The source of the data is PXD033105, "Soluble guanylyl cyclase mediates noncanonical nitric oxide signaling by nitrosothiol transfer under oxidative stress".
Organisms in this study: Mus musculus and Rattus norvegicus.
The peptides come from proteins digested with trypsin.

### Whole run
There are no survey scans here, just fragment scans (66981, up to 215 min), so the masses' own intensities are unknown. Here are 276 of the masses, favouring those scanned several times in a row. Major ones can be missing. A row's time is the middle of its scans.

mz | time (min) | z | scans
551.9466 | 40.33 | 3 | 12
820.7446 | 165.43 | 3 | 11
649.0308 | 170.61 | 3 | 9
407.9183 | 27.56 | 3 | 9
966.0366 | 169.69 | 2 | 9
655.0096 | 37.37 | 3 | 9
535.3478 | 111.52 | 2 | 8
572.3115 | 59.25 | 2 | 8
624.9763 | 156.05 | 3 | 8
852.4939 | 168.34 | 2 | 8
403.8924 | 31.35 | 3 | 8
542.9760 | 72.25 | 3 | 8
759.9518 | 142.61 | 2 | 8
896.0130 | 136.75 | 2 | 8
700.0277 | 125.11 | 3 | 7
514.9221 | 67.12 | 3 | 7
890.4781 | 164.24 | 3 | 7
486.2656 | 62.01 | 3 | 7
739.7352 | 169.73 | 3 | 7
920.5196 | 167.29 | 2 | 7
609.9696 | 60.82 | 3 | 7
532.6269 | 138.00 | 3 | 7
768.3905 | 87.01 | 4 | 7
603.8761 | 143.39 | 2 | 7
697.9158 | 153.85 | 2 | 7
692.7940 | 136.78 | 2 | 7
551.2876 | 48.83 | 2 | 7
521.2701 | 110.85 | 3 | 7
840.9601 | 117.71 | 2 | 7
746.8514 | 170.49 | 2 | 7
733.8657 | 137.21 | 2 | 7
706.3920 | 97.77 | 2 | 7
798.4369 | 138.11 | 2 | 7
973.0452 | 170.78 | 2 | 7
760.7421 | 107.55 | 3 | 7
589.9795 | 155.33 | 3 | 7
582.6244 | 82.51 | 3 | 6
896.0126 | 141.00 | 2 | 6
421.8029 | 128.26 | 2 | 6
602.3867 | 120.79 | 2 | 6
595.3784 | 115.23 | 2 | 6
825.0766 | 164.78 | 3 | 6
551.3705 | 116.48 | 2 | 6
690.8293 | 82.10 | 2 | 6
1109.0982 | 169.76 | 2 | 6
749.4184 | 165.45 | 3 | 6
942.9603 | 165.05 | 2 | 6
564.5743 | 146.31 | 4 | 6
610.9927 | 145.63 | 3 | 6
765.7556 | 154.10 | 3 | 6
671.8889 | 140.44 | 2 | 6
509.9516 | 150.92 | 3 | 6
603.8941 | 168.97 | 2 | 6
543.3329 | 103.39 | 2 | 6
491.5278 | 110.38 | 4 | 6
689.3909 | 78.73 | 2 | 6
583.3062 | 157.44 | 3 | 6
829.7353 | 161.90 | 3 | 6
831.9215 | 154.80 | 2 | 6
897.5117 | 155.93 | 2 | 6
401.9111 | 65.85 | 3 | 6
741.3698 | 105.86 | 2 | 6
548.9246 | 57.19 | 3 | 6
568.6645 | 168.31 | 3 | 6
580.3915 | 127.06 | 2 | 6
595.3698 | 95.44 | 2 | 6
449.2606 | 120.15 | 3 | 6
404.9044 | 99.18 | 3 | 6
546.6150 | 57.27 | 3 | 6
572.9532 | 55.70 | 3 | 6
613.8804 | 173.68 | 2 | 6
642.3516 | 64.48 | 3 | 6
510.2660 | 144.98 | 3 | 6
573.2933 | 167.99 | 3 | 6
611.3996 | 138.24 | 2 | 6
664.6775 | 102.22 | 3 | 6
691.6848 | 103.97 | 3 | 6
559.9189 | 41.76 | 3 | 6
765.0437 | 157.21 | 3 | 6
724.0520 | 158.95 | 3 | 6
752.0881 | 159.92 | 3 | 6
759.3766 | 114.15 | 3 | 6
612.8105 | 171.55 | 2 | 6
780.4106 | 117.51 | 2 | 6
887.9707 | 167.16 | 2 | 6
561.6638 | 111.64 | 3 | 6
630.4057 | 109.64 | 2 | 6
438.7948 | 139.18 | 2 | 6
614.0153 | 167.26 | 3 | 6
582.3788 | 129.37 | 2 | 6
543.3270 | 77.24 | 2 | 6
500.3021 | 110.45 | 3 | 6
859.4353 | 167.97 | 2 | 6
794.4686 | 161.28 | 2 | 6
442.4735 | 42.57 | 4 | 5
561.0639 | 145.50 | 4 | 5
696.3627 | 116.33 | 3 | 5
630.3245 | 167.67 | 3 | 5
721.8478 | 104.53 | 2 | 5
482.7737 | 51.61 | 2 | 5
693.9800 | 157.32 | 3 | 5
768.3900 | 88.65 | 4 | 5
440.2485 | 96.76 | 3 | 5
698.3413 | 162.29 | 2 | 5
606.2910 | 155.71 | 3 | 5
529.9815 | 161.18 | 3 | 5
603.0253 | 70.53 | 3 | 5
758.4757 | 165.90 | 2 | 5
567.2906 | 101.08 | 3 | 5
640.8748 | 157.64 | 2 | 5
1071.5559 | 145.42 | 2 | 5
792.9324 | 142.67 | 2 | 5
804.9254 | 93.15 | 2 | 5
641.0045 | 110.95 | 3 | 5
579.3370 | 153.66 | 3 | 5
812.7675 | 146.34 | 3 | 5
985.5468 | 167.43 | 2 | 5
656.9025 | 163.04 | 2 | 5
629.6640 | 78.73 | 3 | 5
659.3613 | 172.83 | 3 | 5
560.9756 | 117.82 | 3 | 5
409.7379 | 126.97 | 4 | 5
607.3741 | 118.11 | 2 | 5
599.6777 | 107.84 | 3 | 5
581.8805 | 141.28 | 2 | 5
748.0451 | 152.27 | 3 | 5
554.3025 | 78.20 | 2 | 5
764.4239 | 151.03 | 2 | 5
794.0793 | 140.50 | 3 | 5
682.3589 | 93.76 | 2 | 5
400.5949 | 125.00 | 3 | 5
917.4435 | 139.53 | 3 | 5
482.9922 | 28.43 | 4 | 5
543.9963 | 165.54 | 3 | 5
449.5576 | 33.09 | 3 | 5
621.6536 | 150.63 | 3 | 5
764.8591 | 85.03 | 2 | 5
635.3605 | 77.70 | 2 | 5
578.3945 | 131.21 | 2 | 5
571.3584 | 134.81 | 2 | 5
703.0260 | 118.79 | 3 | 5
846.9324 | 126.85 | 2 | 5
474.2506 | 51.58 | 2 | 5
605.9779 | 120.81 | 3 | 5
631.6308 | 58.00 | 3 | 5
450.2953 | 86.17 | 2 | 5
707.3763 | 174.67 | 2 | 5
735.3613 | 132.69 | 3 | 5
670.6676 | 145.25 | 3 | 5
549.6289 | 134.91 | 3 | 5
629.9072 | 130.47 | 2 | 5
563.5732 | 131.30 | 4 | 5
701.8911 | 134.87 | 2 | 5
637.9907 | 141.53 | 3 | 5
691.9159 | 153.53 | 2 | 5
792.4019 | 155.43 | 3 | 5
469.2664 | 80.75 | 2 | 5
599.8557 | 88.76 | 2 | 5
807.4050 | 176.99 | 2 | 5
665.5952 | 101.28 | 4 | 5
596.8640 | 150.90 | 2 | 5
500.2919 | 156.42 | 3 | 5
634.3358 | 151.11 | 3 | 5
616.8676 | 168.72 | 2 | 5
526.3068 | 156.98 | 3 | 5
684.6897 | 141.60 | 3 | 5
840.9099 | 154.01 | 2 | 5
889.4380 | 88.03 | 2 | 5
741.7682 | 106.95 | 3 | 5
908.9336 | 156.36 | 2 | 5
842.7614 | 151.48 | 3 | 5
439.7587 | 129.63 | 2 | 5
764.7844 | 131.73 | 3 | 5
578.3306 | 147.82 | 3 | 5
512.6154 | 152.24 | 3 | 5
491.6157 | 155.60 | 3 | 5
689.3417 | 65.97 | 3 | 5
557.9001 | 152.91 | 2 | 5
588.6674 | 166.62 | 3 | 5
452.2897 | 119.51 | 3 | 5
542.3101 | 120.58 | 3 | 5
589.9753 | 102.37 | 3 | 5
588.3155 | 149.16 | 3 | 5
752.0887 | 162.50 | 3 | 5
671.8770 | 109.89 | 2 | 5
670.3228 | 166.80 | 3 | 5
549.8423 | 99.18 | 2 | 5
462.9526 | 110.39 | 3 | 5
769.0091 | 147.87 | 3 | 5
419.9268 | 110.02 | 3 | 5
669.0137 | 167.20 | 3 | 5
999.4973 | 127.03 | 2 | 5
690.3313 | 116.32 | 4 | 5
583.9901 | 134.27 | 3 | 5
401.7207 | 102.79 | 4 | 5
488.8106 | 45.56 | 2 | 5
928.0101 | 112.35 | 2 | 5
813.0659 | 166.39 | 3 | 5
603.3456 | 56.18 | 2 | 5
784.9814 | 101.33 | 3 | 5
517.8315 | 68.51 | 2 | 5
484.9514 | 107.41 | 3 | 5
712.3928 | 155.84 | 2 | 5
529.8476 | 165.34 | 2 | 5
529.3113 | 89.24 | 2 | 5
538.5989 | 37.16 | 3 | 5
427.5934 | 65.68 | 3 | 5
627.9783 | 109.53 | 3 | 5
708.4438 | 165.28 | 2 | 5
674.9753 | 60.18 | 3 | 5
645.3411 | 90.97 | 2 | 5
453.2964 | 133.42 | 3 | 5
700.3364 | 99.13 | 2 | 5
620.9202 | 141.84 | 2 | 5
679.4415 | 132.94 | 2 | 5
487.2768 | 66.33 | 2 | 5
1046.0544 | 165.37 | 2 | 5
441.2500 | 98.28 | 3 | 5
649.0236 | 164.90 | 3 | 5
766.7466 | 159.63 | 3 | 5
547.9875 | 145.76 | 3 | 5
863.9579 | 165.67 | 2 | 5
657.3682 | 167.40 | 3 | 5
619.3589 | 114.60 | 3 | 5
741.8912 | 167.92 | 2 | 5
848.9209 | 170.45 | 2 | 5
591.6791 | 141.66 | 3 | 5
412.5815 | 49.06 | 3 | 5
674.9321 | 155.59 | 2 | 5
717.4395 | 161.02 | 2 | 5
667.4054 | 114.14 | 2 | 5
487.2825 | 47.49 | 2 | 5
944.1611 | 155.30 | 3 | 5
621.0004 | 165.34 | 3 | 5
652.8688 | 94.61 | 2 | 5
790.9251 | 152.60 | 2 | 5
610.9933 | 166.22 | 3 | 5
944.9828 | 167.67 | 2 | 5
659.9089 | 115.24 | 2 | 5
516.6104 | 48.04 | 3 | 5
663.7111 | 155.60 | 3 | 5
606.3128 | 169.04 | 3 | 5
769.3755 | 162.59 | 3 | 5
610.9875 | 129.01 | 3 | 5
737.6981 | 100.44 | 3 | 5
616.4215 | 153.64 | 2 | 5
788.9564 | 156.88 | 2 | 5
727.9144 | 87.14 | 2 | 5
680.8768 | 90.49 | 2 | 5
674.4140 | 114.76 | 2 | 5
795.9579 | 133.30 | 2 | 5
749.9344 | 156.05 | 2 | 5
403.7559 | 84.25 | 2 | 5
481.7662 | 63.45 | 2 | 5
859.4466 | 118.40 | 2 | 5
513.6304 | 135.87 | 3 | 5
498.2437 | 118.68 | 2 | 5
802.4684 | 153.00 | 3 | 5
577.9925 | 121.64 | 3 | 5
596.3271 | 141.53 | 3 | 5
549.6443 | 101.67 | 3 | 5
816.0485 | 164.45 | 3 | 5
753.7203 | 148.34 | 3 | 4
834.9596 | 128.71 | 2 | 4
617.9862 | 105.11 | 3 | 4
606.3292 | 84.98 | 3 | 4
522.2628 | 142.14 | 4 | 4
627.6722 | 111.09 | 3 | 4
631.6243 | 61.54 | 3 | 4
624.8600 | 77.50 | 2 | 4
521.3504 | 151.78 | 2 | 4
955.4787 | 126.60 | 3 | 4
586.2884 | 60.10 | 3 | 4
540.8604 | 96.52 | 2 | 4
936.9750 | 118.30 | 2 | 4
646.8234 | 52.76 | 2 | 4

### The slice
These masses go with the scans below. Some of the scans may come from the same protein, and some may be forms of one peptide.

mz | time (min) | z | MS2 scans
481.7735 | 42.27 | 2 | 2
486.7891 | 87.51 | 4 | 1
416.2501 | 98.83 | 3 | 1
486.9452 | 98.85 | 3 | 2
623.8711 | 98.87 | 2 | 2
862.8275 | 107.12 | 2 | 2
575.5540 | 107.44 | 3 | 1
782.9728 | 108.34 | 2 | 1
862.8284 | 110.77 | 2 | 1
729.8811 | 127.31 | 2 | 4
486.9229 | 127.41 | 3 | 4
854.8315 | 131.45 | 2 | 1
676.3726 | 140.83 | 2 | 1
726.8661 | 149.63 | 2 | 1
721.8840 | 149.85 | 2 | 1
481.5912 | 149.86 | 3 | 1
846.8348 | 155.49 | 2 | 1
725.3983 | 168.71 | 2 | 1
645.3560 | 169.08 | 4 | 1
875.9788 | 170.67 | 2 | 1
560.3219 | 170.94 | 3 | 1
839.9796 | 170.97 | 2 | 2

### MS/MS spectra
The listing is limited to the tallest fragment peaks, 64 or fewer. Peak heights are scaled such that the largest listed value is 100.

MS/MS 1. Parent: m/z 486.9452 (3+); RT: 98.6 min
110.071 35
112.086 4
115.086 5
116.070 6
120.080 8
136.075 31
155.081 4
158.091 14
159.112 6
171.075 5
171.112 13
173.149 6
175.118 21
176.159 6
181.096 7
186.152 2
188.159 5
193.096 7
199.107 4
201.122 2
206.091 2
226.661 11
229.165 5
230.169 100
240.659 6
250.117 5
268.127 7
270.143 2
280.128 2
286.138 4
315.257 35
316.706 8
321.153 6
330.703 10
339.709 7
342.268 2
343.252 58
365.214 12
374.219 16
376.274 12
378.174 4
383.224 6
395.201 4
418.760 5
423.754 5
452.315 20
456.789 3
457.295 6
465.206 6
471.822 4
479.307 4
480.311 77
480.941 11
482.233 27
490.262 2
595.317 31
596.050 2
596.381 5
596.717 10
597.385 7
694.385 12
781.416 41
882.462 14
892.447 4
Matched peaks:
m/z 175.12: y1
m/z 395.20: y3
m/z 482.23: y4
m/z 595.32: y5
m/z 694.39: y6
m/z 781.42: y7
m/z 882.46: y8
m/z 490.26: y9 2+
m/z 343.25: b1
m/z 480.31: b2
m/z 240.66: b2 2+
m/z 339.71: b4 2+
m/z 383.22: b5 2+
m/z 158.09: y1-NH3
m/z 321.15: y2-NH3
m/z 378.17: y3-NH3
m/z 465.21: y4-NH3
m/z 330.70: b4-H2O 2+
m/z 374.22: b5-H2O 2+
m/z 423.75: b6-H2O 2+
m/z 315.26: a1
m/z 452.32: a2
m/z 480.94: precursor-H2O 3+
m/z 171.11: internal PT-CO
m/z 181.10: internal PT-H2O
m/z 199.11: internal PT
m/z 201.12: internal IS
m/z 268.13: internal PTS-H2O
m/z 286.14: internal PTS
m/z 110.07: immonium H
m/z 112.09: immonium R-NH3
m/z 136.08: immonium Y
m/z 230.17: intact tag
Proposed peptides:
#1 [+229.1629]-IHPTSVISGYR [high]
Source protein: T-complex protein 1 subunit alpha (Tcp1, P28480, Rattus norvegicus)

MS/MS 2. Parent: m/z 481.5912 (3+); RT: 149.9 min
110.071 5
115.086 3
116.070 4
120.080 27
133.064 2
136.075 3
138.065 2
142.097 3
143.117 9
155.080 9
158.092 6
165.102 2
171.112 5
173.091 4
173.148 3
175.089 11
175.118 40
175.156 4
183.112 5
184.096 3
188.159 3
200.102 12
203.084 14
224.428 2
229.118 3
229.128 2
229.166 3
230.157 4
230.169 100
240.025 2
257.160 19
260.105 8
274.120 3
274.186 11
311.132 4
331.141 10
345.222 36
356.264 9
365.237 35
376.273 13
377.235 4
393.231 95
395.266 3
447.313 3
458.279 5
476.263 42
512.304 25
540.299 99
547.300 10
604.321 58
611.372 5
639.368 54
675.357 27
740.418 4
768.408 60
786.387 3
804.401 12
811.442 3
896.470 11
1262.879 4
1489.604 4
Matched peaks:
m/z 175.12: y1
m/z 274.19: y2
m/z 345.22: y3
m/z 476.26: y4
m/z 547.30: y5
m/z 604.32: y6
m/z 675.36: y7
m/z 804.40: y8
m/z 393.23: b1
m/z 540.30: b2
m/z 639.37: b3
m/z 768.41: b4
m/z 896.47: b6
m/z 158.09: y1-NH3
m/z 257.16: y2-NH3
m/z 786.39: y8-H2O
m/z 365.24: a1
m/z 512.30: a2
m/z 611.37: a3
m/z 740.42: a4
m/z 143.12: internal AV-CO
m/z 171.11: internal AV
m/z 175.09: internal AM-CO
m/z 200.10: internal AGA
m/z 203.08: internal AM
m/z 229.12: internal VE
m/z 260.11: internal GAM
m/z 274.12: internal AMA
m/z 331.14: internal AGAM
m/z 120.08: immonium F
m/z 136.08: immonium Y
m/z 230.17: intact tag
Proposed peptides:
#1 [+229.1629]-YFVEAGAMAVR [high]
Source protein: T-complex protein 1 subunit alpha (Tcp1, P28480, Rattus norvegicus)

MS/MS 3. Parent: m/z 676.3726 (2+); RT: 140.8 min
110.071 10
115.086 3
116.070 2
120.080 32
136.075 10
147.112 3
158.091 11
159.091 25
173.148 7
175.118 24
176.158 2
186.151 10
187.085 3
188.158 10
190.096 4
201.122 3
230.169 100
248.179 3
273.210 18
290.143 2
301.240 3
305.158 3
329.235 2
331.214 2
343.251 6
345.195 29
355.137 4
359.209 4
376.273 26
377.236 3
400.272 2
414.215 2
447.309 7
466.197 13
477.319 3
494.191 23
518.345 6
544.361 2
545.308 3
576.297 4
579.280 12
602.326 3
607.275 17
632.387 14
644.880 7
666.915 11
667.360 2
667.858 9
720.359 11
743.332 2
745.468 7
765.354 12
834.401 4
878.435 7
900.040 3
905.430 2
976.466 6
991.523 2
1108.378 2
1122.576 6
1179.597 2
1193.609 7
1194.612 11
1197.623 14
Matched peaks:
m/z 376.27: y1
m/z 447.31: y2
m/z 518.35: y3
m/z 632.39: y4
m/z 745.47: y5
m/z 345.20: b1
m/z 494.19: b2
m/z 607.28: b3
m/z 720.36: b4
m/z 834.40: b5
m/z 905.43: b6
m/z 976.47: b7
m/z 466.20: a2
m/z 579.28: a3
m/z 667.36: precursor-H2O 2+
m/z 667.86: precursor-NH3 2+
m/z 230.17: intact tag
Proposed peptides:
#1 [+229.1629]-DC[+45.9877]LINAAK[+229.1629] [high]
Source protein: T-complex protein 1 subunit alpha (Tcp1, P28480, Rattus norvegicus)

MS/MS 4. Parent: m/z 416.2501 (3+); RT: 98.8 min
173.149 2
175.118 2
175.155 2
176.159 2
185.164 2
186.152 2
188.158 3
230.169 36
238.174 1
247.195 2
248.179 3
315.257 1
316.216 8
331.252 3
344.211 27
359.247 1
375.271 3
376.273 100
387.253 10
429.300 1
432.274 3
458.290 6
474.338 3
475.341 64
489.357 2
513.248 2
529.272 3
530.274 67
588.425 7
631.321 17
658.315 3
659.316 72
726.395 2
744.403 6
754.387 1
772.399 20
Matched peaks:
m/z 376.27: y1
m/z 475.34: y2
m/z 238.17: y2 2+
m/z 588.43: y3
m/z 344.21: b1
m/z 530.27: b3
m/z 659.32: b4
m/z 772.40: b5
m/z 359.25: y1-NH3
m/z 513.25: b3-NH3
m/z 754.39: b5-H2O
m/z 316.22: a1
m/z 387.25: a2
m/z 631.32: a4
m/z 744.40: a5
m/z 230.17: intact tag
Proposed peptides:
#1 [+229.1629]-NADELVK[+229.1629] [fairly high]
Source protein: T-complex protein 1 subunit alpha (Tcp1, P28480, Rattus norvegicus)

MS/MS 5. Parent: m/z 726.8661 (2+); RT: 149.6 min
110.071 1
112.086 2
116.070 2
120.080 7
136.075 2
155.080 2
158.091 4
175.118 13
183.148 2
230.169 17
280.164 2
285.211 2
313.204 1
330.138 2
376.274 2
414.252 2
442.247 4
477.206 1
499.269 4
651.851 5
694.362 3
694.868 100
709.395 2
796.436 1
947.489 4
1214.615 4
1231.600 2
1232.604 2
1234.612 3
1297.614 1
Matched peaks:
m/z 175.12: y1
m/z 947.49: y9
m/z 158.09: y1-NH3
m/z 330.14: y3-NH3
m/z 477.21: y4-NH3
m/z 442.25: b2-CH4SO
m/z 499.27: b3-CH4SO
m/z 796.44: b6-CH4SO
m/z 694.87: precursor-CH4SO 2+
m/z 112.09: immonium R-NH3
m/z 120.08: immonium F
m/z 230.17: intact tag
Proposed peptides:
#1 [+229.1629]-M[+15.9949]EGPLSVFGDR [low]
Source protein: T-complex protein 1 subunit alpha (Tcp1, P28480, Rattus norvegicus), if the peptide is right

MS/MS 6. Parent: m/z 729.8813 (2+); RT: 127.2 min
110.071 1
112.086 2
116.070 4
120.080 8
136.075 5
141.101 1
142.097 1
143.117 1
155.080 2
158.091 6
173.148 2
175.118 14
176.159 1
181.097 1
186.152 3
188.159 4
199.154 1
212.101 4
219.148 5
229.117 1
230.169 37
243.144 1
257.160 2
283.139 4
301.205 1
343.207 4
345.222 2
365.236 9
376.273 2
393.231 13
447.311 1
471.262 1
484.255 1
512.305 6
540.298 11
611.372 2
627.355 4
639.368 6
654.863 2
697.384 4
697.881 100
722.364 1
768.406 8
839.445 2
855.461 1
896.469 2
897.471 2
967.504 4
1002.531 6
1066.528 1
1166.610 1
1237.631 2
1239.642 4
Compared with scan 2, this peptide measures about 16.00 Da heavier. Recurring here: scan 2's b1, b2, b3, b4, b6, y1 and y3.
Matched peaks:
m/z 175.12: y1
m/z 345.22: y3
m/z 1066.53: y10
m/z 393.23: b1
m/z 540.30: b2
m/z 639.37: b3
m/z 768.41: b4
m/z 839.45: b5
m/z 896.47: b6
m/z 967.50: b7
m/z 158.09: y1-NH3
m/z 257.16: y2-NH3
m/z 627.36: y7-CH4SO
m/z 855.46: y9-CH4SO
m/z 1002.53: y10-CH4SO
m/z 365.24: a1
m/z 512.31: a2
m/z 611.37: a3
m/z 697.88: precursor-CH4SO 2+
m/z 112.09: immonium R-NH3
m/z 120.08: immonium F
m/z 136.08: immonium Y
m/z 230.17: intact tag
m/z 897.47: b6 M+1
Proposed peptides:
#1 [+229.1629]-YFVEAGAM[+15.9949]AVR [high]
Source protein: T-complex protein 1 subunit alpha (Tcp1, P28480, Rattus norvegicus)

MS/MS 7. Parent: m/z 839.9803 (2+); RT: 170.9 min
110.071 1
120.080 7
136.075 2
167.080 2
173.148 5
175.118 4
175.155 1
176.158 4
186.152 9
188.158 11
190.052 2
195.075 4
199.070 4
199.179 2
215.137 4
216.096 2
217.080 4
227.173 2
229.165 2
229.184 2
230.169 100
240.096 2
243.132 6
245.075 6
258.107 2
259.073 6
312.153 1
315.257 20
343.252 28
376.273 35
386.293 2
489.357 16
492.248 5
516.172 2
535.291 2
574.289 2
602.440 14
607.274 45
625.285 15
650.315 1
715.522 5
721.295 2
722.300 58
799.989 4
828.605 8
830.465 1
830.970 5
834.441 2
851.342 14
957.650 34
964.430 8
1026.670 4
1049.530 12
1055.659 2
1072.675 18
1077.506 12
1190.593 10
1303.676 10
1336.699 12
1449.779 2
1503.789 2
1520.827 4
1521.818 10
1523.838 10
Matched peaks:
m/z 376.27: y1
m/z 489.36: y2
m/z 602.44: y3
m/z 715.52: y4
m/z 828.61: y5
m/z 957.65: y6
m/z 1072.68: y7
m/z 1336.70: y9
m/z 343.25: b1
m/z 492.25: b2
m/z 607.27: b3
m/z 722.30: b4
m/z 851.34: b5
m/z 964.43: b6
m/z 1077.51: b7
m/z 1190.59: b8
m/z 1303.68: b9
m/z 315.26: a1
m/z 830.97: precursor-H2O 2+
m/z 199.18: internal LI-CO
m/z 215.14: internal EL-CO
m/z 217.08: internal DE-CO
m/z 227.17: internal LI
m/z 243.13: internal EL
m/z 245.08: internal DE
m/z 230.17: intact tag
Proposed peptides:
#1 [+229.1629]-IC[+45.9877]DDELILIK[+229.1629] [fairly high]
Source protein: T-complex protein 1 subunit alpha (Tcp1, P28480, Rattus norvegicus)

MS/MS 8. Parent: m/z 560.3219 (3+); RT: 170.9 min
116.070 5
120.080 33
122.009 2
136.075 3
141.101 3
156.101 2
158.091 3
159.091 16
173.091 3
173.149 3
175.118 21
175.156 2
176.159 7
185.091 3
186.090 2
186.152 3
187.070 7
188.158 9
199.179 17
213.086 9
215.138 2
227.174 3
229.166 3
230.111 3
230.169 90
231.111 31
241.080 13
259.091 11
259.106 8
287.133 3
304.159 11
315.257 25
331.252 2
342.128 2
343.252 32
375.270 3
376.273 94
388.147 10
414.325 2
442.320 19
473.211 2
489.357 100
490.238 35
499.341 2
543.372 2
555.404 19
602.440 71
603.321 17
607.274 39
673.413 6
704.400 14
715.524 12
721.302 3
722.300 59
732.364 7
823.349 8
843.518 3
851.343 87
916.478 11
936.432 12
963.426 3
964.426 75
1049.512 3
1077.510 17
Same neutral mass as scan 7, at another charge and at about the same time. Recurring here: scan 7's b4, b5, b6, b7, y1, y2, y3 and y4.
Matched peaks:
m/z 376.27: y1
m/z 489.36: y2
m/z 602.44: y3
m/z 715.52: y4
m/z 343.25: b1
m/z 607.27: b3
m/z 722.30: b4
m/z 851.34: b5
m/z 964.43: b6
m/z 1077.51: b7
m/z 315.26: a1
m/z 823.35: a5
m/z 936.43: a6
m/z 1049.51: a7
m/z 199.18: internal LI-CO
m/z 227.17: internal LI
m/z 230.17: intact tag
Proposed peptides:
#1 [+229.1629]-IC[+45.9877]DDELILIK[+229.1629] [high]
Source protein: T-complex protein 1 subunit alpha (Tcp1, P28480, Rattus norvegicus)

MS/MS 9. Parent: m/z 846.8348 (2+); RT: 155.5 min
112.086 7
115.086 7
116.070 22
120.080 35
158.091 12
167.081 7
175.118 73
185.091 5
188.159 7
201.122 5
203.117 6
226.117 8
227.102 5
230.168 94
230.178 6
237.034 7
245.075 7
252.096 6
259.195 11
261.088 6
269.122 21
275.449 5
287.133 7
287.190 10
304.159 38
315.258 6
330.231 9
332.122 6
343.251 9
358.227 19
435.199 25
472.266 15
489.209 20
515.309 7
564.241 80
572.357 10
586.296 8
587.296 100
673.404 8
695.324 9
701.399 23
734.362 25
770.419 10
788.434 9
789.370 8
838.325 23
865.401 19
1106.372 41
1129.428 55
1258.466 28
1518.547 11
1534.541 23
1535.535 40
Matched peaks:
m/z 175.12: y1
m/z 304.16: y2
m/z 435.20: y3
m/z 564.24: y4
m/z 1106.37: y8
m/z 287.19: b1
m/z 358.23: b2
m/z 472.27: b3
m/z 587.30: b4
m/z 734.36: b5
m/z 865.40: b6
m/z 1129.43: b8
m/z 1258.47: b9
m/z 1518.55: b11
m/z 158.09: y1-NH3
m/z 287.13: y2-NH3
m/z 259.20: a1
m/z 330.23: a2
m/z 838.33: precursor-NH3 2+
m/z 245.08: internal DE
m/z 261.09: internal EM
m/z 112.09: immonium R-NH3
m/z 120.08: immonium F
m/z 230.17: intact tag
Proposed peptides:
#1 [+229.1629]-GANDFMC[+45.9877]DEMER [high]
Source protein: T-complex protein 1 subunit alpha (Tcp1, P28480, Rattus norvegicus)

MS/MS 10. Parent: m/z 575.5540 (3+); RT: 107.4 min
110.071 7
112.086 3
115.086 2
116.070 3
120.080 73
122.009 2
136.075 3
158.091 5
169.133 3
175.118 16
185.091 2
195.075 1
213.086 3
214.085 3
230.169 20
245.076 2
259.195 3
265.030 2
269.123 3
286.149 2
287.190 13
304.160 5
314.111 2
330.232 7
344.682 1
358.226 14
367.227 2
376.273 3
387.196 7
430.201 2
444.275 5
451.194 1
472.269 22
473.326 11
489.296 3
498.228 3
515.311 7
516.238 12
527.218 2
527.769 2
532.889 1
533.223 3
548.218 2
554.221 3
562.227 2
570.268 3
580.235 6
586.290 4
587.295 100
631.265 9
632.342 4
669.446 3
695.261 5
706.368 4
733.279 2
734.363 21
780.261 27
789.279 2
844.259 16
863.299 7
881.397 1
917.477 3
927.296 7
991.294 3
Against scan 9, this peptide measures about 31.99 Da heavier. Recurring here: that scan's b1, b2, b3, b4, b5, y1 and y2.
Matched peaks:
m/z 175.12: y1
m/z 304.16: y2
m/z 451.19: y3
m/z 580.24: y4
m/z 695.26: y5
m/z 844.26: y6
m/z 991.29: y7
m/z 287.19: b1
m/z 358.23: b2
m/z 472.27: b3
m/z 587.30: b4
m/z 734.36: b5
m/z 881.40: b6
m/z 158.09: y1-NH3
m/z 286.15: y2-H2O
m/z 387.20: y3-CH4SO
m/z 516.24: y4-CH4SO
m/z 562.23: y4-H2O
m/z 631.27: y5-CH4SO
m/z 780.26: y6-CH4SO
m/z 927.30: y7-CH4SO
m/z 570.27: b4-NH3
m/z 259.20: a1
m/z 330.23: a2
m/z 444.28: a3
m/z 706.37: a5
m/z 554.22: precursor-CH4SO 3+
m/z 245.08: internal DE
m/z 265.03: internal C[+45.9877]D
m/z 112.09: immonium R-NH3
m/z 120.08: immonium F
m/z 230.17: intact tag
Proposed peptides:
#1 [+229.1629]-GANDFM[+15.9949]C[+45.9877]DEM[+15.9949]ER [high]
Source protein: T-complex protein 1 subunit alpha (Tcp1, P28480, Rattus norvegicus)

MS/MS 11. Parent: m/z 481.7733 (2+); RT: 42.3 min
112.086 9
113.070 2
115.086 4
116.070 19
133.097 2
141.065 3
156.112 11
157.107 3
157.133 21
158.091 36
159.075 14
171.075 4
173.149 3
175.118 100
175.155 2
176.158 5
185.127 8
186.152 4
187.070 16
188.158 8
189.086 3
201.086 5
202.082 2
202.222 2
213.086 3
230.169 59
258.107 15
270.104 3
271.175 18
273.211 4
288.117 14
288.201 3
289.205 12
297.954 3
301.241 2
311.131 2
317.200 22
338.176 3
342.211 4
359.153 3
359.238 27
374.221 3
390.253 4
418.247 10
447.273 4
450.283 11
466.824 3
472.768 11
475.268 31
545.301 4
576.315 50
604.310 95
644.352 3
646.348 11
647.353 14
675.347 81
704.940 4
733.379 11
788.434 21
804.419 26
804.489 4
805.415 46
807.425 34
Matched peaks:
m/z 175.12: y1
m/z 288.20: y2
m/z 359.24: y3
m/z 545.30: y5
m/z 646.35: y6
m/z 317.20: b1
m/z 418.25: b2
m/z 475.27: b3
m/z 604.31: b4
m/z 675.35: b5
m/z 788.43: b6
m/z 157.11: y1-H2O
m/z 158.09: y1-NH3
m/z 271.18: y2-NH3
m/z 342.21: y3-NH3
m/z 289.21: a1
m/z 390.25: a2
m/z 447.27: a3
m/z 576.32: a4
m/z 647.35: a5
m/z 472.77: precursor-H2O 2+
m/z 141.07: internal TG-H2O
m/z 157.13: internal AI-CO
m/z 159.08: internal TG
m/z 185.13: internal AI
m/z 187.07: internal GE
m/z 201.09: internal EA
m/z 258.11: internal GEA
m/z 270.10: internal TGE-H2O
m/z 288.12: internal TGE
m/z 359.15: internal TGEA
m/z 112.09: immonium R-NH3
m/z 230.17: intact tag
Proposed peptides:
#1 [+229.1629]-STGEAIR [high]
Source protein: T-complex protein 1 subunit alpha (Tcp1, P28480, Rattus norvegicus)

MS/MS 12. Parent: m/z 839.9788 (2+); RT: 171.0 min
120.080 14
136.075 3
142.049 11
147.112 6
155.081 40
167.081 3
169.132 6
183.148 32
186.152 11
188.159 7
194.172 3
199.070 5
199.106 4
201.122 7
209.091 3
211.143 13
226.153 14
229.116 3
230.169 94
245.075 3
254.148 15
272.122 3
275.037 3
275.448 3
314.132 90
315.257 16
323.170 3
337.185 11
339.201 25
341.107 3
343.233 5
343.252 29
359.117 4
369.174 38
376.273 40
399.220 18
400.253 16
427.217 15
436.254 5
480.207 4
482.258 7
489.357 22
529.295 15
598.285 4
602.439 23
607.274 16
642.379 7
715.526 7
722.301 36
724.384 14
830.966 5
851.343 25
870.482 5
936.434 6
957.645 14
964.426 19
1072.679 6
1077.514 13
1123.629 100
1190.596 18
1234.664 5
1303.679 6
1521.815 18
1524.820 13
Same neutral mass as scan 8, in a different charge state and at about the same time. Shared peaks include that scan's b4, b5, b6, b7, y1, y2, y3 and y4.
Matched peaks:
m/z 376.27: y1
m/z 489.36: y2
m/z 602.44: y3
m/z 715.53: y4
m/z 957.65: y6
m/z 1072.68: y7
m/z 343.25: b1
m/z 607.27: b3
m/z 722.30: b4
m/z 851.34: b5
m/z 964.43: b6
m/z 1077.51: b7
m/z 1190.60: b8
m/z 1303.68: b9
m/z 315.26: a1
m/z 936.43: a6
m/z 830.97: precursor-H2O 2+
m/z 230.17: intact tag
Proposed peptides:
#1 [+229.1629]-IC[+45.9877]DDELILIK[+229.1629] [high]
Source protein: T-complex protein 1 subunit alpha (Tcp1, P28480, Rattus norvegicus)

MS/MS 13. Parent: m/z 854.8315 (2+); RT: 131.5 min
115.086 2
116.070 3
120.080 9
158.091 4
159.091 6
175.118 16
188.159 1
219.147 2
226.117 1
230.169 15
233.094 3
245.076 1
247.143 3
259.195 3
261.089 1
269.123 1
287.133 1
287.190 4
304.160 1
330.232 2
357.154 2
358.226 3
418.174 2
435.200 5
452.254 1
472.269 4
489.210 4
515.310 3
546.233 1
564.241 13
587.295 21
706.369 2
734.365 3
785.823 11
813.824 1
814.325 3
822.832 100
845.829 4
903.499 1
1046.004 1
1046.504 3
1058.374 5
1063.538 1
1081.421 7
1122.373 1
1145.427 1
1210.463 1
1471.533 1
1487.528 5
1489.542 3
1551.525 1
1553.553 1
Relative to scan 10, this peptide measures about 15.99 Da lighter. Recurring here: scan 10's b1, b2, b3, b4, b5, y1 and y2. Moved by the same mass: that scan's y3 to 435.20, y4 to 564.24.
Matched peaks:
m/z 175.12: y1
m/z 304.16: y2
m/z 435.20: y3
m/z 564.24: y4
m/z 1122.37: y8
m/z 287.19: b1
m/z 358.23: b2
m/z 472.27: b3
m/z 587.30: b4
m/z 734.37: b5
m/z 1145.43: b8
m/z 158.09: y1-NH3
m/z 287.13: y2-NH3
m/z 418.17: y3-NH3
m/z 546.23: y4-H2O
m/z 1058.37: y8-CH4SO
m/z 1081.42: b8-CH4SO
m/z 1210.46: b9-CH4SO
m/z 259.20: a1
m/z 330.23: a2
m/z 706.37: a5
m/z 822.83: precursor-CH4SO 2+
m/z 845.83: precursor-H2O 2+
m/z 120.08: immonium F
m/z 230.17: intact tag
Proposed peptides:
#1 [+229.1629]-GANDFM[+15.9949]C[+45.9877]DEMER [high]
Source protein: T-complex protein 1 subunit alpha (Tcp1, P28480, Rattus norvegicus)

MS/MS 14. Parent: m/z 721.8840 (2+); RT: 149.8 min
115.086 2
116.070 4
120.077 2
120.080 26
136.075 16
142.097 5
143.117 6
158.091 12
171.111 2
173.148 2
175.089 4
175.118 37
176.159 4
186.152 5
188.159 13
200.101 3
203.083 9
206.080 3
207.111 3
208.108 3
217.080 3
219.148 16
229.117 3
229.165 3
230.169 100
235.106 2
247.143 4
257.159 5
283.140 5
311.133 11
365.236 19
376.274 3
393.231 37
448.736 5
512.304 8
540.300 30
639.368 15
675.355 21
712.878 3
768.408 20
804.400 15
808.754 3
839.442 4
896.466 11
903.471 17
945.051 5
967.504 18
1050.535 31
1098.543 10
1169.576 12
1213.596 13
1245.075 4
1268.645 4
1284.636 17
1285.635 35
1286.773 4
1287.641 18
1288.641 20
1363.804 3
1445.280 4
Same neutral mass as scan 2, at another charge and at about the same time. Shared peaks include scan 2's b1, b2, b3, b4, b6, y1, y7 and y8.
Matched peaks:
m/z 175.12: y1
m/z 675.36: y7
m/z 804.40: y8
m/z 903.47: y9
m/z 1050.54: y10
m/z 393.23: b1
m/z 540.30: b2
m/z 639.37: b3
m/z 768.41: b4
m/z 839.44: b5
m/z 896.47: b6
m/z 967.50: b7
m/z 1098.54: b8
m/z 1169.58: b9
m/z 1268.65: b10
m/z 158.09: y1-NH3
m/z 257.16: y2-NH3
m/z 365.24: a1
m/z 512.30: a2
m/z 712.88: precursor-H2O 2+
m/z 143.12: internal AV-CO
m/z 171.11: internal AV
m/z 175.09: internal AM-CO
m/z 200.10: internal AGA
m/z 203.08: internal AM
m/z 219.15: internal FV-CO
m/z 229.12: internal VE
m/z 247.14: internal FV
m/z 120.08: immonium F
m/z 136.08: immonium Y
m/z 230.17: intact tag
Proposed peptides:
#1 [+229.1629]-YFVEAGAMAVR [high]
Source protein: T-complex protein 1 subunit alpha (Tcp1, P28480, Rattus norvegicus)

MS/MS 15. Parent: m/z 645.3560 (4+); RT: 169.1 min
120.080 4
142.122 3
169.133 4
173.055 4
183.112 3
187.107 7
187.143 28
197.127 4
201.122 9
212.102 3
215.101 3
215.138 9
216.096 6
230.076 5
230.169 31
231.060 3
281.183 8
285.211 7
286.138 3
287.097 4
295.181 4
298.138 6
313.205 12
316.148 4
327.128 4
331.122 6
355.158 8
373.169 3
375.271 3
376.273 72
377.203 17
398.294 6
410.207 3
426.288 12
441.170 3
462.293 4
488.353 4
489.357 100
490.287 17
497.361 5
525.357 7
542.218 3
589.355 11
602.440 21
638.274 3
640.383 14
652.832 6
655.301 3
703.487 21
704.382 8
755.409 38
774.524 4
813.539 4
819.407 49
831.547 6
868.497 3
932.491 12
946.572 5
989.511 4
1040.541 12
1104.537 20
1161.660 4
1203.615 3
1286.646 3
Matched peaks:
m/z 376.27: y1
m/z 489.36: y2
m/z 602.44: y3
m/z 703.49: y4
m/z 774.52: y5
m/z 831.55: y6
m/z 946.57: y7
m/z 1161.66: y9
m/z 377.20: b1
m/z 490.29: b2
m/z 589.36: b3
m/z 704.38: b4
m/z 819.41: b5
m/z 932.49: b6
m/z 989.51: b7
m/z 1104.54: b8
m/z 1203.62: b9
m/z 813.54: y6-H2O
m/z 426.29: b2-CH4SO
m/z 525.36: b3-CH4SO
m/z 640.38: b4-CH4SO
m/z 755.41: b5-CH4SO
m/z 868.50: b6-CH4SO
m/z 1040.54: b8-CH4SO
m/z 1286.65: b10-H2O
m/z 462.29: a2
m/z 173.06: internal GD
m/z 183.11: internal VT-H2O
m/z 187.11: internal VD-CO
m/z 187.14: internal TI-CO
m/z 197.13: internal TI-H2O
m/z 201.12: internal VT
m/z 215.10: internal VD
m/z 215.14: internal TI
m/z 216.10: internal TN
m/z 230.08: internal ND
m/z 231.06: internal DD
m/z 286.14: internal DIG
m/z 287.10: internal NDG
m/z 298.14: internal DVT-H2O
m/z 316.15: internal DVT
m/z 331.12: internal TND
m/z 373.17: internal GDVT
m/z 230.17: intact tag
Proposed peptides:
#1 [+229.1629]-M[+15.9949]LVDDIGDVTITNDGATILK[+229.1629] [high]
Source protein: T-complex protein 1 subunit alpha (Tcp1, P28480, Rattus norvegicus)

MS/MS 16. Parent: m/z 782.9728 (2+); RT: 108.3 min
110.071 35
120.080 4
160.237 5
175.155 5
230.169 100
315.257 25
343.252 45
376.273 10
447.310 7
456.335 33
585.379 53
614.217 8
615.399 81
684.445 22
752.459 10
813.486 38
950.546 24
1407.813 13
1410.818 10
Matched peaks:
m/z 376.27: y1
m/z 447.31: y2
m/z 615.40: y4
m/z 752.46: y5
m/z 343.25: b1
m/z 456.34: b2
m/z 585.38: b3
m/z 684.45: b4
m/z 813.49: b5
m/z 950.55: b6
m/z 315.26: a1
m/z 110.07: immonium H
m/z 230.17: intact tag
Proposed peptides:
#1 [+229.1629]-LLEVEHPAAK[+229.1629] [high]
Source protein: T-complex protein 1 subunit alpha (Tcp1, P28480, Rattus norvegicus)

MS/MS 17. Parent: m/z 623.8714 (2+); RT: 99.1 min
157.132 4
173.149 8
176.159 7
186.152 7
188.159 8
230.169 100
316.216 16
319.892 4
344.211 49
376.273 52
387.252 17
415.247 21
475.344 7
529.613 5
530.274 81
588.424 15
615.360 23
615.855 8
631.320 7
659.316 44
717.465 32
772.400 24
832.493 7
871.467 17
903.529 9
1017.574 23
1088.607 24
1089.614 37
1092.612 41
Same neutral mass as scan 4, in a different charge state and at about the same time. Shared peaks include that scan's b1, b3, b4, b5, y1, y2 and y3.
Matched peaks:
m/z 376.27: y1
m/z 475.34: y2
m/z 588.42: y3
m/z 717.47: y4
m/z 832.49: y5
m/z 903.53: y6
m/z 344.21: b1
m/z 415.25: b2
m/z 530.27: b3
m/z 659.32: b4
m/z 772.40: b5
m/z 871.47: b6
m/z 316.22: a1
m/z 387.25: a2
m/z 631.32: a4
m/z 615.36: precursor-NH3 2+
m/z 230.17: intact tag
Proposed peptides:
#1 [+229.1629]-NADELVK[+229.1629] [high]
Source protein: T-complex protein 1 subunit alpha (Tcp1, P28480, Rattus norvegicus)

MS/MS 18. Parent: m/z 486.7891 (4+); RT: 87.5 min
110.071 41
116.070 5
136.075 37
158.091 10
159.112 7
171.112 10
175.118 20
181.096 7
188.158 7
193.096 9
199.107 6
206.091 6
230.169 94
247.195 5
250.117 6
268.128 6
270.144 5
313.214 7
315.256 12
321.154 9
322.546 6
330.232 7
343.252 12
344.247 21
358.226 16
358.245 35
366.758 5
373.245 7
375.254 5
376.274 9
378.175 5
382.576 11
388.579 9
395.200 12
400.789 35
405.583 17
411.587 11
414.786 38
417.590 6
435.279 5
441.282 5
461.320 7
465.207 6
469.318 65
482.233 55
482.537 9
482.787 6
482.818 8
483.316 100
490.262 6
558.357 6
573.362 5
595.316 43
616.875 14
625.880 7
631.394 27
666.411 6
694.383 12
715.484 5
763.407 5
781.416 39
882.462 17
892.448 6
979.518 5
Against scan 1, the neutral mass is about 485.31 Da heavier. Shared peaks include scan 1's y1, y3, y4, y5, y6, y7, y8 and y9 2+. Shifted by that mass, divided by the ion's charge: that scan's b2 2+ to 483.32 (b4 2+ here), b5 2+ to 625.88 (b7 2+ here).
Matched peaks:
m/z 175.12: y1
m/z 395.20: y3
m/z 482.23: y4
m/z 595.32: y5
m/z 694.38: y6
m/z 781.42: y7
m/z 882.46: y8
m/z 979.52: y9
m/z 490.26: y9 2+
m/z 358.23: b1
m/z 715.48: b2
m/z 358.25: b2 2+
m/z 414.79: b3 2+
m/z 483.32: b4 2+
m/z 322.55: b4 3+
m/z 388.58: b6 3+
m/z 625.88: b7 2+
m/z 417.59: b7 3+
m/z 158.09: y1-NH3
m/z 321.15: y2-NH3
m/z 378.18: y3-NH3
m/z 465.21: y4-NH3
m/z 763.41: y7-H2O
m/z 573.36: b6-H2O 2+
m/z 616.88: b7-H2O 2+
m/z 666.41: b8-H2O 2+
m/z 330.23: a1
m/z 171.11: internal PT-CO
m/z 181.10: internal PT-H2O
m/z 199.11: internal PT
m/z 110.07: immonium H
m/z 136.08: immonium Y
m/z 230.17: intact tag
Proposed peptides:
#1 [+229.1629]-QK[+229.1629]IHPTSVISGYR [high]
Source protein: T-complex protein 1 subunit alpha (Tcp1, P28480, Rattus norvegicus)

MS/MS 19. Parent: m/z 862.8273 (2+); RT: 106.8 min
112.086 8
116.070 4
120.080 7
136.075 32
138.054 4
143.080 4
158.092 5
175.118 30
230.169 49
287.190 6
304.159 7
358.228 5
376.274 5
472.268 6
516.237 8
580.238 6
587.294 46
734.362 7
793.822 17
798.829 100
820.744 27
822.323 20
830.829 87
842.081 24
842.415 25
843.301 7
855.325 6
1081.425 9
Same neutral mass as scan 10, at another charge. The peaks in common include scan 10's b1, b2, b3, b4, b5, y1, y2 and y4.
Matched peaks:
m/z 175.12: y1
m/z 304.16: y2
m/z 580.24: y4
m/z 287.19: b1
m/z 358.23: b2
m/z 472.27: b3
m/z 587.29: b4
m/z 734.36: b5
m/z 158.09: y1-NH3
m/z 516.24: y4-CH4SO
m/z 1081.43: b8-CH4SO
m/z 830.83: precursor-CH4SO 2+
m/z 112.09: immonium R-NH3
m/z 120.08: immonium F
m/z 230.17: intact tag
Proposed peptides:
#1 [+229.1629]-GANDFM[+15.9949]C[+45.9877]DEM[+15.9949]ER [high]
Source protein: T-complex protein 1 subunit alpha (Tcp1, P28480, Rattus norvegicus)

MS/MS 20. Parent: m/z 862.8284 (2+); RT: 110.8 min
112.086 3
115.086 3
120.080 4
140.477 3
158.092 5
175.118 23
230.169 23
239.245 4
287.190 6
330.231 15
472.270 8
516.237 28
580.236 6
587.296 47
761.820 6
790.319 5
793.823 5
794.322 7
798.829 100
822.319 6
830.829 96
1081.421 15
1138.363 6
The same neutral mass as scan 10, at another charge, but 3 min later. The peaks in common include scan 10's b1, b3, b4, y1 and y4.
Matched peaks:
m/z 175.12: y1
m/z 580.24: y4
m/z 1138.36: y8
m/z 287.19: b1
m/z 472.27: b3
m/z 587.30: b4
m/z 158.09: y1-NH3
m/z 516.24: y4-CH4SO
m/z 1081.42: b8-CH4SO
m/z 330.23: a2
m/z 830.83: precursor-CH4SO 2+
m/z 112.09: immonium R-NH3
m/z 120.08: immonium F
m/z 230.17: intact tag
Proposed peptides:
#1 [+229.1629]-GANDFM[+15.9949]C[+45.9877]DEM[+15.9949]ER [fairly high]
Source protein: T-complex protein 1 subunit alpha (Tcp1, P28480, Rattus norvegicus)

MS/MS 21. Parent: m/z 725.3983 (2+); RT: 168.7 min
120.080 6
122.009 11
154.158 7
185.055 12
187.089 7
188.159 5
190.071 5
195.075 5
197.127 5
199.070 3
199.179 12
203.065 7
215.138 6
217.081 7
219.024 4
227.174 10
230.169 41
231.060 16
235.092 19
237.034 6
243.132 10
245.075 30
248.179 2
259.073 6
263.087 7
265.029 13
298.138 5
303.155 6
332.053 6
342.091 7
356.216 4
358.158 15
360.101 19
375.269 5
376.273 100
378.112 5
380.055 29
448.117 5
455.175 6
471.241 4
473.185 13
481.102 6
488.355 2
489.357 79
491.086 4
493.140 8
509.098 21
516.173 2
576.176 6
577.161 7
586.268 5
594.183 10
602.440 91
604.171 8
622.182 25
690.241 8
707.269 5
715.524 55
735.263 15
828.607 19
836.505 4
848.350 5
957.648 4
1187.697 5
Compared with scan 12, this peptide measures about 229.16 Da lighter. Recurring here: scan 12's y1, y2, y3, y4 and y6. Shifted by that mass: that scan's b3 to 378.11, b4 to 493.14, b5 to 622.18, b6 to 735.26, b7 to 848.35.
Matched peaks:
m/z 376.27: y1
m/z 489.36: y2
m/z 602.44: y3
m/z 715.52: y4
m/z 828.61: y5
m/z 957.65: y6
m/z 1187.70: y8
m/z 263.09: b2
m/z 378.11: b3
m/z 493.14: b4
m/z 622.18: b5
m/z 735.26: b6
m/z 848.35: b7
m/z 245.08: b2-H2O
m/z 360.10: b3-H2O
m/z 604.17: b5-H2O
m/z 235.09: a2
m/z 594.18: a5
m/z 707.27: a6
m/z 199.18: internal LI-CO
m/z 203.07: internal DD-CO
m/z 215.14: internal EL-CO
m/z 227.17: internal LI
m/z 231.06: internal DD
m/z 237.03: internal C[+45.9877]D-CO
m/z 243.13: internal EL
m/z 265.03: internal C[+45.9877]D
m/z 356.22: internal ELI
m/z 358.16: internal DEL
m/z 380.06: internal C[+45.9877]DD
m/z 471.24: internal DELI
m/z 473.19: internal DDEL
m/z 509.10: internal C[+45.9877]DDE
m/z 230.17: intact tag
Proposed peptides:
#1 IC[+45.9877]DDELILIK[+229.1629] [high]
Source protein: T-complex protein 1 subunit alpha (Tcp1, P28480, Rattus norvegicus)

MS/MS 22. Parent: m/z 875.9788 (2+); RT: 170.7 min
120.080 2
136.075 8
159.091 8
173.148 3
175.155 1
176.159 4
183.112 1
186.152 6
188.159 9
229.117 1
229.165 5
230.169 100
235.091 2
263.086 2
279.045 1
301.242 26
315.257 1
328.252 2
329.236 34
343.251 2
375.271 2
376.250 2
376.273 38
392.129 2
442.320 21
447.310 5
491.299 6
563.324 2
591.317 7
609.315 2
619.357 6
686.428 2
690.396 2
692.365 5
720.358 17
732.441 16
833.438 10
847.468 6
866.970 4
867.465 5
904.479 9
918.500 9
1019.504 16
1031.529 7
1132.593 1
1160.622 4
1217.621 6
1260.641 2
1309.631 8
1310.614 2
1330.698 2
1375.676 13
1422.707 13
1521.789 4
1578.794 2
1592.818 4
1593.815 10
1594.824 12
Matched peaks:
m/z 376.27: y1
m/z 491.30: y2
m/z 619.36: y3
m/z 732.44: y4
m/z 847.47: y5
m/z 918.50: y6
m/z 1160.62: y8
m/z 1309.63: y9
m/z 1422.71: y10
m/z 329.24: b1
m/z 442.32: b2
m/z 591.32: b3
m/z 720.36: b4
m/z 833.44: b5
m/z 904.48: b6
m/z 1019.50: b7
m/z 1132.59: b8
m/z 1260.64: b9
m/z 1375.68: b10
m/z 301.24: a1
m/z 563.32: a3
m/z 692.37: a4
m/z 866.97: precursor-H2O 2+
m/z 867.47: precursor-NH3 2+
m/z 229.12: internal DL
m/z 235.09: internal LC[+45.9877]-CO
m/z 263.09: internal LC[+45.9877]
m/z 279.05: internal C[+45.9877]E
m/z 392.13: internal LC[+45.9877]E
m/z 230.17: intact tag
Proposed peptides:
#1 [+229.1629]-VLC[+45.9877]ELADLQDK[+229.1629] [fairly high]
Source protein: T-complex protein 1 subunit alpha (Tcp1, P28480, Rattus norvegicus)
Probably co-isolated: [+229.1629]-LLTETEDWLYEEGEDQAK[+229.1629], charge 3, m/z 876.44; its peaks: y2 447.31, b4 686.43, y4 690.40, b8 1217.62, b9 1330.70

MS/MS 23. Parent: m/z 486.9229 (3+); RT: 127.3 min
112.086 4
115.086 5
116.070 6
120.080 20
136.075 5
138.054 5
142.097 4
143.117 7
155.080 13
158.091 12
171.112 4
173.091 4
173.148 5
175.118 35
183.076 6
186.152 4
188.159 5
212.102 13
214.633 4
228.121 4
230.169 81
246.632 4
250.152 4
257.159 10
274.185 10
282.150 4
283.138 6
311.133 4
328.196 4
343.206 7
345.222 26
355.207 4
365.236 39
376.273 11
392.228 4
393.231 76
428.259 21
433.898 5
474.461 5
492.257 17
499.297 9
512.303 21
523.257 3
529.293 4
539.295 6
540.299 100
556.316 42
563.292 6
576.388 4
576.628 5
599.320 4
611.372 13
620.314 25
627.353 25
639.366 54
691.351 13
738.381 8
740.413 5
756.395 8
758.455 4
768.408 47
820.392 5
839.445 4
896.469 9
The same neutral mass as scan 6, in a different charge state and at about the same time. Recurring here: that scan's b1, b2, b3, b4, b5, b6, y1 and y3.
Matched peaks:
m/z 175.12: y1
m/z 274.19: y2
m/z 345.22: y3
m/z 492.26: y4
m/z 246.63: y4 2+
m/z 563.29: y5
m/z 282.15: y5 2+
m/z 620.31: y6
m/z 691.35: y7
m/z 820.39: y8
m/z 393.23: b1
m/z 540.30: b2
m/z 639.37: b3
m/z 768.41: b4
m/z 839.45: b5
m/z 896.47: b6
m/z 158.09: y1-NH3
m/z 257.16: y2-NH3
m/z 328.20: y3-NH3
m/z 428.26: y4-CH4SO
m/z 214.63: y4-CH4SO 2+
m/z 499.30: y5-CH4SO
m/z 250.15: y5-CH4SO 2+
m/z 556.32: y6-CH4SO
m/z 627.35: y7-CH4SO
m/z 756.40: y8-CH4SO
m/z 365.24: a1
m/z 512.30: a2
m/z 611.37: a3
m/z 740.41: a4
m/z 143.12: internal AV-CO
m/z 171.11: internal AV
m/z 112.09: immonium R-NH3
m/z 120.08: immonium F
m/z 136.08: immonium Y
m/z 230.17: intact tag
Proposed peptides:
#1 [+229.1629]-YFVEAGAM[+15.9949]AVR [high]
Source protein: T-complex protein 1 subunit alpha (Tcp1, P28480, Rattus norvegicus)

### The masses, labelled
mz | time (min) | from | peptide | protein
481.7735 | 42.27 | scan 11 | [+229.1629]-STGEAIR | Tcp1
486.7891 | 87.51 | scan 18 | [+229.1629]-QK[+229.1629]IHPTSVISGYR | Tcp1
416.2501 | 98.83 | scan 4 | [+229.1629]-NADELVK[+229.1629] | Tcp1
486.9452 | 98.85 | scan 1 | [+229.1629]-IHPTSVISGYR | Tcp1
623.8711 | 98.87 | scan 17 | [+229.1629]-NADELVK[+229.1629] | Tcp1
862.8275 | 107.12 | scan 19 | [+229.1629]-GANDFM[+15.9949]C[+45.9877]DEM[+15.9949]ER | Tcp1
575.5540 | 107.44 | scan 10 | [+229.1629]-GANDFM[+15.9949]C[+45.9877]DEM[+15.9949]ER | Tcp1
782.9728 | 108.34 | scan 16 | [+229.1629]-LLEVEHPAAK[+229.1629] | Tcp1
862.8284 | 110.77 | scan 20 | [+229.1629]-GANDFM[+15.9949]C[+45.9877]DEM[+15.9949]ER | Tcp1
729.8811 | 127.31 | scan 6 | [+229.1629]-YFVEAGAM[+15.9949]AVR | Tcp1
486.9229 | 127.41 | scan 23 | [+229.1629]-YFVEAGAM[+15.9949]AVR | Tcp1
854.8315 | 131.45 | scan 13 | [+229.1629]-GANDFM[+15.9949]C[+45.9877]DEMER | Tcp1
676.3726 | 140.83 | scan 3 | [+229.1629]-DC[+45.9877]LINAAK[+229.1629] | Tcp1
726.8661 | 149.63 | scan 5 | [+229.1629]-M[+15.9949]EGPLSVFGDR (uncertain) | Tcp1, if the peptide is right
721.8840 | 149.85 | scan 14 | [+229.1629]-YFVEAGAMAVR | Tcp1
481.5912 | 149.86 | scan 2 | [+229.1629]-YFVEAGAMAVR | Tcp1
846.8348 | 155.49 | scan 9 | [+229.1629]-GANDFMC[+45.9877]DEMER | Tcp1
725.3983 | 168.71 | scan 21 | IC[+45.9877]DDELILIK[+229.1629] | Tcp1
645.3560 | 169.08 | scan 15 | [+229.1629]-M[+15.9949]LVDDIGDVTITNDGATILK[+229.1629] | Tcp1
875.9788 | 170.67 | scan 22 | [+229.1629]-VLC[+45.9877]ELADLQDK[+229.1629] | Tcp1
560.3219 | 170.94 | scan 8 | [+229.1629]-IC[+45.9877]DDELILIK[+229.1629] | Tcp1
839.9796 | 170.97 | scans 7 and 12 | [+229.1629]-IC[+45.9877]DDELILIK[+229.1629] | Tcp1

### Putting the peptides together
- Scans 1, 2, 3, 4, 6, 7, 8, 9, 10, 11, 12, 13, 14, 15, 16, 17, 18, 19, 20, 21, 22 and 23: 11 peptides of T-complex protein 1 subunit alpha (Tcp1, P28480, Rattus norvegicus). These scans cover residues 12-18, 44-84, 103-122, 146-153, 299-309, 356-365 and 379-390 of its 556 residues. Scan 5 may belong here too.